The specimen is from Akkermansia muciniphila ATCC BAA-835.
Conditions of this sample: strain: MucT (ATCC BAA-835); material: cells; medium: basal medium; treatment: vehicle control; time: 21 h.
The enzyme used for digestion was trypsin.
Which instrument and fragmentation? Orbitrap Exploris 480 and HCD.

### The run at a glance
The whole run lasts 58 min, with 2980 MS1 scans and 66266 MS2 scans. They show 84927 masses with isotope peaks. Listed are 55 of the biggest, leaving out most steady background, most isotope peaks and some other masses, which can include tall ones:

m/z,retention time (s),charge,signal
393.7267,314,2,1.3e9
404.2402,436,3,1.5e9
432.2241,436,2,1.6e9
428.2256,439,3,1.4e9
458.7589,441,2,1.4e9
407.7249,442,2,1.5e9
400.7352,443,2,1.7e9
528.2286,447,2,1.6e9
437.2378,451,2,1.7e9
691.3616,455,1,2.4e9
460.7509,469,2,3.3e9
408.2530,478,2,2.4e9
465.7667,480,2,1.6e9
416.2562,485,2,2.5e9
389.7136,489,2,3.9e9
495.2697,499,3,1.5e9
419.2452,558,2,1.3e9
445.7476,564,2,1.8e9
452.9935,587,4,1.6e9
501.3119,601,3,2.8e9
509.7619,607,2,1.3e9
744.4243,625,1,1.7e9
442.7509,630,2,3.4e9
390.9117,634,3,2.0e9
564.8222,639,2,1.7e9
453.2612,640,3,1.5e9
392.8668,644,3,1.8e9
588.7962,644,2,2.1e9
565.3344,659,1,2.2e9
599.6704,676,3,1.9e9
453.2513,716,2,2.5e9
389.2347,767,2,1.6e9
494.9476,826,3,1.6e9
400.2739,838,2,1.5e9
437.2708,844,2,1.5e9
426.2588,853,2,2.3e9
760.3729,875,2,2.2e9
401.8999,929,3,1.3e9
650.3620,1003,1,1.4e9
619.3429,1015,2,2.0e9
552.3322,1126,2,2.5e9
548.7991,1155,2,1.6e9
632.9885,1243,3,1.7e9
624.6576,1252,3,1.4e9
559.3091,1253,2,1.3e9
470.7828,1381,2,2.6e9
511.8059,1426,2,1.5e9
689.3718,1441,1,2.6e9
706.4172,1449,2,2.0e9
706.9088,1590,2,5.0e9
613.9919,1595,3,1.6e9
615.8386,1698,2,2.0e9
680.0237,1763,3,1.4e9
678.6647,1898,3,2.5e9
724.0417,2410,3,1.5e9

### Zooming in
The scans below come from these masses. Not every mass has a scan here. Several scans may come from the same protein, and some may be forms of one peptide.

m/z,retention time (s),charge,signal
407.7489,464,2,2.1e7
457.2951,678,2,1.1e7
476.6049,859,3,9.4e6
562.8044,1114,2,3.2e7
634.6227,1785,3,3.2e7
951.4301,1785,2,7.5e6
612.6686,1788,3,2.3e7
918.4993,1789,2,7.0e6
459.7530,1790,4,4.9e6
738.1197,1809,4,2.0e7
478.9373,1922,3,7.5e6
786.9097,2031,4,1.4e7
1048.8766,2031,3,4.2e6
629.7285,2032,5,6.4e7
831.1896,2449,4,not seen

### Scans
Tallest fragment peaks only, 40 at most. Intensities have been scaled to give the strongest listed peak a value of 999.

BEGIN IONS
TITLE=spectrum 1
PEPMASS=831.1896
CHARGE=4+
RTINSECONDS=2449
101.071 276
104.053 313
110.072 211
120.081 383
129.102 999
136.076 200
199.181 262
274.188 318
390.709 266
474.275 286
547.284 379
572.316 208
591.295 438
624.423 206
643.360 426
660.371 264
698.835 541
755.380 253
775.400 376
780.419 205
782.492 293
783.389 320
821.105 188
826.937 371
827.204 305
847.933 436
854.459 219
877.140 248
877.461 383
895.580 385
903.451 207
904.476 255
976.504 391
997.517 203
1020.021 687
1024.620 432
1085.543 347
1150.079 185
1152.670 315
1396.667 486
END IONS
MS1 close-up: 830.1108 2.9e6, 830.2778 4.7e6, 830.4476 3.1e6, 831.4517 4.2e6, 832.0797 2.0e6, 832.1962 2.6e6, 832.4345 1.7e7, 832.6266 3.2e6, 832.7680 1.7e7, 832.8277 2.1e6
Matched peaks: immonium Q = 101.071 | immonium M = 104.053 | immonium H = 110.072 | immonium F = 120.081 | y_7²⁺ = 390.709 | y_5 = 572.316 | b_5 = 624.423 | y_6 = 643.360 | y_12²⁺ = 698.835 | y_13²⁺ = 755.380 | y_7 = 780.419 | b_7 = 782.492 | precursor-NH3⁴⁺ = 826.937 | y_15²⁺ = 847.933 | b_8 = 895.580 | y_16²⁺ = 904.476 | y_18²⁺ = 976.504 | y_19²⁺ = 1020.021 | b_9 = 1024.620 | y_20²⁺ = 1085.543 | b_10 = 1152.670 | y_12 = 1396.667
What it could be:
1. IRQILTGLEQMSGSIGKLPQDFEHAVNSPR (probable, 90%)
Protein: Glycosyl transferase family 2 (Amuc_1892, B2UN95)
Likely interfering peptide: SDKPGSIITEDLKLHDHLGYQLVSVQDMEQDIASDVR [z=5] - y_2 = 274.188 | y_5 = 547.284 | y_6 = 660.371 | y_7 = 775.400 | y_8 = 903.451

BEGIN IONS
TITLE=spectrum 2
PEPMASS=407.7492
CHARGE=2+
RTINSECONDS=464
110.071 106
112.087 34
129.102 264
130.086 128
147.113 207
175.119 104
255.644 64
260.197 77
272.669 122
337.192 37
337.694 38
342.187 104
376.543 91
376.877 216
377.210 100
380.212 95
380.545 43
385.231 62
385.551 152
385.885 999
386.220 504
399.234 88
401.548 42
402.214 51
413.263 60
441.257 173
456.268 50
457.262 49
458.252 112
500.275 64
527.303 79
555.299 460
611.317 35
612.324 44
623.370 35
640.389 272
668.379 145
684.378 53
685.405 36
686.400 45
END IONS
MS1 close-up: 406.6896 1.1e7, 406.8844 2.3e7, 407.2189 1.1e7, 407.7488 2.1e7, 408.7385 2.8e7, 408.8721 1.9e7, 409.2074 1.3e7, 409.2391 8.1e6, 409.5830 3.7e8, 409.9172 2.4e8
Matched peaks: immonium R-NH3 = 112.087 | y_1-H2O = 129.102 | y_1-NH3 = 130.086 | y_1 = 147.113 | y_2 = 260.197 | b_3 = 342.187 | precursor-NH3²⁺ = 399.234 | a_4 = 413.263 | b_4 = 441.257 | a_5 = 527.303 | b_5 = 555.299 | a_6 = 640.389 | b_6 = 668.379
What it could be:
1. RGQVNLK (confident, 98%)
Protein: Glutamine amidotransferase class-II (Amuc_0458, B2UNI4)

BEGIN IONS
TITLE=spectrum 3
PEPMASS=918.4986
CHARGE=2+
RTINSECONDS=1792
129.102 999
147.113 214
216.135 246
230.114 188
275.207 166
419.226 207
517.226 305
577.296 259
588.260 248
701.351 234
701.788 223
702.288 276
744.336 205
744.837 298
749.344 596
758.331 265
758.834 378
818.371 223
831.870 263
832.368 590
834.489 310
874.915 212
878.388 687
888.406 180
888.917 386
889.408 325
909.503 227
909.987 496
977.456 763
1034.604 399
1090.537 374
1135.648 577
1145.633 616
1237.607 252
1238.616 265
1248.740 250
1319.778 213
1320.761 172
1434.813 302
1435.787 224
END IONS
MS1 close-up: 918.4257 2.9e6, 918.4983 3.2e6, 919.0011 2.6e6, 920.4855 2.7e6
Matched peaks: y_1-H2O = 129.102 | y_1 = 147.113 | y_2 = 275.207 | b_5 = 517.226 | b_6 = 588.260 | b_7 = 701.351 | y_7 = 834.489 | precursor-H2O²⁺ = 909.503 | precursor-NH3²⁺ = 909.987 | y_9 = 1034.604 | y_10 = 1135.648 | y_11 = 1248.740 | y_12 = 1319.778 | y_13 = 1434.813
What it could be:
1. DASKDALTSIFNGQIKK (confident, 99%)
Protein: Glutamine amidotransferase class-II (Amuc_0458, B2UNI4)

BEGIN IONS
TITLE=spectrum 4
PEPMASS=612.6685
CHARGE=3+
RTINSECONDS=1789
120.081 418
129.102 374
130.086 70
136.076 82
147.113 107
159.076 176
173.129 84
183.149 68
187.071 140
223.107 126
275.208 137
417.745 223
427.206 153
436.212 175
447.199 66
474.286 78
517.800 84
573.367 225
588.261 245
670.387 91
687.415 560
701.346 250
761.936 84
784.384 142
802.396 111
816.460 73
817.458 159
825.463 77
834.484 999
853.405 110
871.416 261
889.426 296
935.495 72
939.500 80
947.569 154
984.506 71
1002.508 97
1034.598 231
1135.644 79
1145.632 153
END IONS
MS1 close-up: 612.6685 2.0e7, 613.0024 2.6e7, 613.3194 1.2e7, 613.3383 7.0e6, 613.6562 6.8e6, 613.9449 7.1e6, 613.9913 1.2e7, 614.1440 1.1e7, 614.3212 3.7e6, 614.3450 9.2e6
Same neutral mass as scan 3, at another charge and at about the same time. Shared peaks include that scan's b_6, b_7, y_1, y_2, y_7, y_9 and y_10.
Matched peaks: immonium F = 120.081 | y_1-H2O = 129.102 | y_1-NH3 = 130.086 | y_1 = 147.113 | a_2 = 159.076 | b_2 = 187.071 | y_2 = 275.208 | y_7²⁺ = 417.745 | b_9-H2O²⁺ = 436.212 | FNGQ internal = 447.199 | y_8²⁺ = 474.286 | y_9²⁺ = 517.800 | y_5 = 573.367 | b_6 = 588.261 | y_6-NH3 = 670.387 | y_6 = 687.415 | b_7 = 701.346 | b_8-H2O = 784.384 | b_8 = 802.396 | y_15-H2O²⁺ = 816.460 | y_7-NH3 = 817.458 | y_15²⁺ = 825.463 | y_7 = 834.484 | b_9-H2O = 871.416 | b_9 = 889.426 | y_8 = 947.569 | b_10-H2O = 984.506 | b_10 = 1002.508 | y_9 = 1034.598 | y_10 = 1135.644
What it could be:
1. DASKDALTSIFNGQIKK (confident, 99%)
Protein: Glutamine amidotransferase class-II (Amuc_0458, B2UNI4)

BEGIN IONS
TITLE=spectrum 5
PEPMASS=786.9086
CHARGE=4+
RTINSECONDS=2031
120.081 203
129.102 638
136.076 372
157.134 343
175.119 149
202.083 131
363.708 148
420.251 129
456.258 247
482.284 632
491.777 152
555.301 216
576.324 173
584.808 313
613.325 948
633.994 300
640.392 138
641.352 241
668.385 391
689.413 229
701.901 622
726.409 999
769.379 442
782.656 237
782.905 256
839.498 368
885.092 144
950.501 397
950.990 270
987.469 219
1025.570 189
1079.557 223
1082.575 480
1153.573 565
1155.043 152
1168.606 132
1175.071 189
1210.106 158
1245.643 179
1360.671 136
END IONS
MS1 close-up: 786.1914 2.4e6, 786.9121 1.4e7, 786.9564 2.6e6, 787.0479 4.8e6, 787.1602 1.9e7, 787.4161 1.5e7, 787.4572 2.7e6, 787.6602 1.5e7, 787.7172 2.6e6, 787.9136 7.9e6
Matched peaks: immonium F = 120.081 | immonium Y = 136.076 | y_1 = 175.119 | y_6²⁺ = 363.708 | y_7²⁺ = 420.251 | b_8²⁺ = 456.258 | y_4 = 482.284 | b_9²⁺ = 491.777 | b_5 = 555.301 | b_11²⁺ = 584.808 | y_5 = 613.325 | b_17³⁺ = 633.994 | a_6 = 640.392 | b_12²⁺ = 641.352 | b_6 = 668.385 | y_6 = 726.409 | b_21³⁺ = 769.379 | precursor-NH3⁴⁺ = 782.656 | precursor-NH3⁴⁺+i = 782.905 | y_7 = 839.498 | y_10 = 1082.575 | b_21²⁺ = 1153.573 | b_11 = 1168.606 | y_21²⁺ = 1175.071 | b_22²⁺ = 1210.106 | y_11 = 1245.643 | y_12 = 1360.671
What it could be:
1. RGQVNLKDAADIKNNFDYGGEILMGHLR (confident, 99%)
Protein: Glutamine amidotransferase class-II (Amuc_0458, B2UNI4)

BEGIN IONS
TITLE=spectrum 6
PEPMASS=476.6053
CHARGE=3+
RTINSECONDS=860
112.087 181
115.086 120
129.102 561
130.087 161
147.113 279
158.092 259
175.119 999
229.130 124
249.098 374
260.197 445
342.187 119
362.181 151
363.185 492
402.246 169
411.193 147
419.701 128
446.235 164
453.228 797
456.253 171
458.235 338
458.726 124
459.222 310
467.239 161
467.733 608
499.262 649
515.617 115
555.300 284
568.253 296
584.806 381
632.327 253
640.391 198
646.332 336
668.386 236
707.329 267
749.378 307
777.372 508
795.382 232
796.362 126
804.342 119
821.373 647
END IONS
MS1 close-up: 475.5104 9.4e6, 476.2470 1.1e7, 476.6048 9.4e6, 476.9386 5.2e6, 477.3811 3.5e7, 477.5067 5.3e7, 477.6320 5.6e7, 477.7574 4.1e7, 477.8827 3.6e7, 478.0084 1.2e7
Against scan 2, the neutral mass is about 613.31 Da heavier. Shared peaks include scan 2's b_3, b_5, b_6, y_1 and y_2.
Matched peaks: immonium R-NH3 = 112.087 | y_1-H2O = 129.102 | y_1-NH3 = 130.087 | y_1 = 147.113 | y_2 = 260.197 | b_3 = 342.187 | b_8²⁺ = 456.253 | b_5 = 555.300 | b_11²⁺ = 584.806 | y_6 = 632.327 | a_6 = 640.391 | b_6 = 668.386
What it could be:
1. RGQVNLKDAADIK (confident, 99%)
Protein: Glutamine amidotransferase class-II (Amuc_0458, B2UNI4)
Likely interfering peptide: LNRDFMR [z=2] - y_1 = 175.119 | y_3 = 453.228 | b_4 = 499.262 | y_4 = 568.253 | b_5 = 646.332 | b_6 = 777.372

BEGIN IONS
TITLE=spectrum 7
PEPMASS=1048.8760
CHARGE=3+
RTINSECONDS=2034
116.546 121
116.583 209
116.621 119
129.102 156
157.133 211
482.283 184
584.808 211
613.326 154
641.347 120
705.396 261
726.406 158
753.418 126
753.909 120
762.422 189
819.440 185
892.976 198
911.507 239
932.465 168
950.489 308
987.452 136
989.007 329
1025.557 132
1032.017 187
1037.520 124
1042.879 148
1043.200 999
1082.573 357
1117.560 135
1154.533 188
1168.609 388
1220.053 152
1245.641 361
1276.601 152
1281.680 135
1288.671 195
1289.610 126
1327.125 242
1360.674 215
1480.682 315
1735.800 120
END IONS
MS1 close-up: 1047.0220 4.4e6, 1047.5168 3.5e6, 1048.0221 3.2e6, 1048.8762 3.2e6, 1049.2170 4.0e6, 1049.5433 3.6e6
The same neutral mass as scan 5, at another charge and at about the same time. Shared peaks include that scan's b_11²⁺, b_12²⁺, y_4, y_5, y_6, y_10, y_11 and y_12.
Matched peaks: y_4 = 482.283 | b_11²⁺ = 584.808 | y_5 = 613.326 | b_12²⁺ = 641.347 | b_13²⁺ = 705.396 | y_6 = 726.406 | b_14-H2O²⁺ = 753.418 | b_14-NH3²⁺ = 753.909 | b_14²⁺ = 762.422 | b_15²⁺ = 819.440 | b_16²⁺ = 892.976 | b_8 = 911.507 | y_16²⁺ = 932.465 | b_17²⁺ = 950.489 | y_17²⁺ = 989.007 | y_9 = 1025.557 | b_18²⁺ = 1032.017 | y_18-H2O²⁺ = 1037.520 | precursor-H2O³⁺ = 1042.879 | precursor-NH3³⁺ = 1043.200 | y_10 = 1082.573 | y_20²⁺ = 1117.560 | b_11 = 1168.609 | y_11 = 1245.641 | b_12 = 1281.680 | y_12 = 1360.674
What it could be:
1. RGQVNLKDAADIKNNFDYGGEILMGHLR (probable, 90%)
Protein: Glutamine amidotransferase class-II (Amuc_0458, B2UNI4)

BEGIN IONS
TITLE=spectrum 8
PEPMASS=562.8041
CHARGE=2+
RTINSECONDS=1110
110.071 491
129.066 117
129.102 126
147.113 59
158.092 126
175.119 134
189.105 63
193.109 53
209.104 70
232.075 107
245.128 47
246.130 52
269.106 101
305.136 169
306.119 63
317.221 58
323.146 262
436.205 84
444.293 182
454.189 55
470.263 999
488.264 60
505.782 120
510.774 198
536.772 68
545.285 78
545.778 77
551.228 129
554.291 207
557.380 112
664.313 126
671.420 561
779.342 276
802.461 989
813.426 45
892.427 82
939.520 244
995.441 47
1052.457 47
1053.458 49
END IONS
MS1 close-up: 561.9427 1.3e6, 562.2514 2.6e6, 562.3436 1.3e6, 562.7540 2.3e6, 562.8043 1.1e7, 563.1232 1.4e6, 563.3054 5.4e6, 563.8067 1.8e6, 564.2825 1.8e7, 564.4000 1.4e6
Matched peaks: immonium H = 110.071 | a_2 = 158.092 | y_1 = 175.119 | AH internal = 209.104 | HM internal = 269.106 | b_3-H2O = 305.136 | b_3-NH3 = 306.119 | b_3 = 323.146 | y_4 = 444.293 | b_4 = 454.189 | y_8²⁺ = 470.263 | y_9²⁺ = 505.782 | precursor-NH3²⁺ = 554.291 | y_5 = 557.380 | y_6 = 671.420 | y_7 = 802.461 | y_8 = 939.520
What it could be:
1. NAHMNIGVIR (confident, 99%)
Protein: Glycosyl transferase family 2 (Amuc_1892, B2UN95)
Likely interfering peptide: AGCLDIDSSDK [z=2] - b_2 = 129.066 | y_1 = 147.113 | b_3 = 232.075 | y_4 = 436.205 | y_5 = 551.228 | y_6 = 664.313 | y_7 = 779.342 | y_8 = 892.427 | y_9 = 995.441 | y_10 = 1052.457

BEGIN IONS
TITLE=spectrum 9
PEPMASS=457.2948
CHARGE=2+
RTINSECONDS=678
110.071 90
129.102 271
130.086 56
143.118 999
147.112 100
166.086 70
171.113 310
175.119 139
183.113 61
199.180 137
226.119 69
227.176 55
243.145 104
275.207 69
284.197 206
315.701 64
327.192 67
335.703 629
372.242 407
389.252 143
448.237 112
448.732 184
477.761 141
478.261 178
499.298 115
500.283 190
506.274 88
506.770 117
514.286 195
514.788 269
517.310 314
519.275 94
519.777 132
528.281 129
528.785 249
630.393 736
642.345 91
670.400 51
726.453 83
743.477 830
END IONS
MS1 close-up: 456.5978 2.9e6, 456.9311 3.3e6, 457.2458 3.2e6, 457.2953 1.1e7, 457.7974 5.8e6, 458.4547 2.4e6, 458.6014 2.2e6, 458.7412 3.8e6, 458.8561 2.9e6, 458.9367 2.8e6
Matched peaks: y_1-H2O = 129.102 | y_1-NH3 = 130.086 | a_2 = 143.118 | y_1 = 147.112 | b_2 = 171.113 | IL-CO internal = 199.180 | IL internal = 227.176 | NK internal = 243.145 | y_2 = 275.207 | b_3 = 284.197 | y_5²⁺ = 315.701 | y_6²⁺ = 372.242 | y_3 = 389.252 | y_4-H2O = 499.298 | y_4-NH3 = 500.283 | y_4 = 517.310 | y_5 = 630.393 | y_6-NH3 = 726.453 | y_6 = 743.477
What it could be:
1. GILLQNKK (confident, 99%)
Protein: Glycosyl transferase family 2 (Amuc_1892, B2UN95)

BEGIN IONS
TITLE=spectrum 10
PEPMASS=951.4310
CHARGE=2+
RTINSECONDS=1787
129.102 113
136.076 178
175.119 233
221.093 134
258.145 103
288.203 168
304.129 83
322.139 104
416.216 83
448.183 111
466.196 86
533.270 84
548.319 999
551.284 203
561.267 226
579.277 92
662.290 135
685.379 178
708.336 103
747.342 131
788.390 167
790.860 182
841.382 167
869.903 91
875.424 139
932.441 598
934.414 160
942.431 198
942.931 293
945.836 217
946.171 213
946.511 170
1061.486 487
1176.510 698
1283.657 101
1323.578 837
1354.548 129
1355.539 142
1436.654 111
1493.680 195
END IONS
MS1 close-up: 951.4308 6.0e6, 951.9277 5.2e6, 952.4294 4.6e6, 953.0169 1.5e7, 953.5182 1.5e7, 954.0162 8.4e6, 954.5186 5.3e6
Matched peaks: immonium Y = 136.076 | y_1 = 175.119 | b_2 = 221.093 | SGL internal = 258.145 | y_2 = 288.203 | b_3-H2O = 304.129 | b_3 = 322.139 | b_5-H2O = 448.183 | b_5 = 466.196 | y_4 = 548.319 | a_6 = 551.284 | b_6-H2O = 561.267 | b_6 = 579.277 | y_11²⁺ = 662.290 | y_5 = 685.379 | b_7-H2O = 708.336 | y_13²⁺ = 747.342 | y_6 = 788.390 | y_14²⁺ = 790.860 | b_8 = 841.382 | y_16²⁺ = 869.903 | y_7 = 875.424 | y_8 = 932.441 | precursor-H2O²⁺ = 942.431 | precursor-NH3²⁺ = 942.931 | y_9 = 1061.486 | y_10 = 1176.510 | y_11 = 1323.578 | b_13 = 1354.548 | y_12 = 1436.654 | y_13 = 1493.680
What it could be:
1. YGTSGLFDEGSCHPYLR (confident, 99%)
Protein: Glutamine amidotransferase class-II (Amuc_0458, B2UNI4)

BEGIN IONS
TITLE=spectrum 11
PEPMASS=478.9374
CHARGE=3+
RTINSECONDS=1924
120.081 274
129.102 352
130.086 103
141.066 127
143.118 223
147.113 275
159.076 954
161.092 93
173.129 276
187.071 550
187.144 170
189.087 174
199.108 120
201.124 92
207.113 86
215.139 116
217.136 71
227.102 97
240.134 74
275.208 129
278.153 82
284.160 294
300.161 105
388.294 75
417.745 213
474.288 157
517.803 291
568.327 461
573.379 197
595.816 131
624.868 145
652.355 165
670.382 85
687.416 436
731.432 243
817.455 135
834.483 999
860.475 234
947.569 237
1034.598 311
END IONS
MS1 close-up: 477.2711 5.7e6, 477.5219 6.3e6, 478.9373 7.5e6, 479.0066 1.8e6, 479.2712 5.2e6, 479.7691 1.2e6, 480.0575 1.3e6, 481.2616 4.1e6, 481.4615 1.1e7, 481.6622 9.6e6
Against scan 3, this peptide measures about 401.19 Da lighter. Shared peaks include that scan's y_1, y_2, y_7 and y_9. Shifted by that mass: that scan's b_6 to 187.071 (b_2 here).
Matched peaks: immonium F = 120.081 | y_1-H2O = 129.102 | y_1-NH3 = 130.086 | y_1 = 147.113 | a_2 = 159.076 | TS-CO internal = 161.092 | SI-CO internal = 173.129 | b_2 = 187.071 | LT-CO internal = 187.144 | TS internal = 189.087 | SI internal = 201.124 | LT internal = 215.139 | y_2 = 275.208 | y_3 = 388.294 | y_7²⁺ = 417.745 | y_8²⁺ = 474.288 | y_9²⁺ = 517.803 | y_10²⁺ = 568.327 | y_11²⁺ = 624.868 | y_6-NH3 = 670.382 | y_6 = 687.416 | y_7-NH3 = 817.455 | y_7 = 834.483 | y_8 = 947.569 | y_9 = 1034.598
What it could be:
1. DALTSIFNGQIKK (confident, 99%)
Protein: Glutamine amidotransferase class-II (Amuc_0458, B2UNI4)

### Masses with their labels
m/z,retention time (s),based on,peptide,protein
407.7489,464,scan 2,RGQVNLK,Glutamine amidotransferase class-II (B2UNI4)
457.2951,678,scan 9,GILLQNKK,Glycosyl transferase family 2 (B2UN95)
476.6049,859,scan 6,RGQVNLKDAADIK,Glutamine amidotransferase class-II (B2UNI4)
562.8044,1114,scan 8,NAHMNIGVIR,Glycosyl transferase family 2 (B2UN95)
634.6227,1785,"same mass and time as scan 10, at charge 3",YGTSGLFDEGSCHPYLR,Glutamine amidotransferase class-II (B2UNI4)
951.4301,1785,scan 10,YGTSGLFDEGSCHPYLR,Glutamine amidotransferase class-II (B2UNI4)
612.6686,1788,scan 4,DASKDALTSIFNGQIKK,Glutamine amidotransferase class-II (B2UNI4)
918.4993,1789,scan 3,DASKDALTSIFNGQIKK,Glutamine amidotransferase class-II (B2UNI4)
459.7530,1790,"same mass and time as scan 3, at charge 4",DASKDALTSIFNGQIKK,Glutamine amidotransferase class-II (B2UNI4)
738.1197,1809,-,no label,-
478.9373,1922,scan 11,DALTSIFNGQIKK,Glutamine amidotransferase class-II (B2UNI4)
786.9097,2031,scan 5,RGQVNLKDAADIKNNFDYGGEILMGHLR,Glutamine amidotransferase class-II (B2UNI4)
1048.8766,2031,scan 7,RGQVNLKDAADIKNNFDYGGEILMGHLR,Glutamine amidotransferase class-II (B2UNI4)
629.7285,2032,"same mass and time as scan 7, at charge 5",RGQVNLKDAADIKNNFDYGGEILMGHLR,Glutamine amidotransferase class-II (B2UNI4)
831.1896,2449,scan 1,IRQILTGLEQMSGSIGKLPQDFEHAVNSPR,Glycosyl transferase family 2 (B2UN95)

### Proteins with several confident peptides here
- Scans 1, 8 and 9: 3 peptides of Glycosyl transferase family 2 (Amuc_1892, B2UN95). These scans cover residues 2-9, 232-261 and 264-273 of its 277 residues.
- Scans 2, 3, 4, 5, 6, 7, 10 and 11: 6 peptides of Glutamine amidotransferase class-II (Amuc_0458, B2UNI4). These scans cover residues 73-89 and 96-140 of its 639 residues.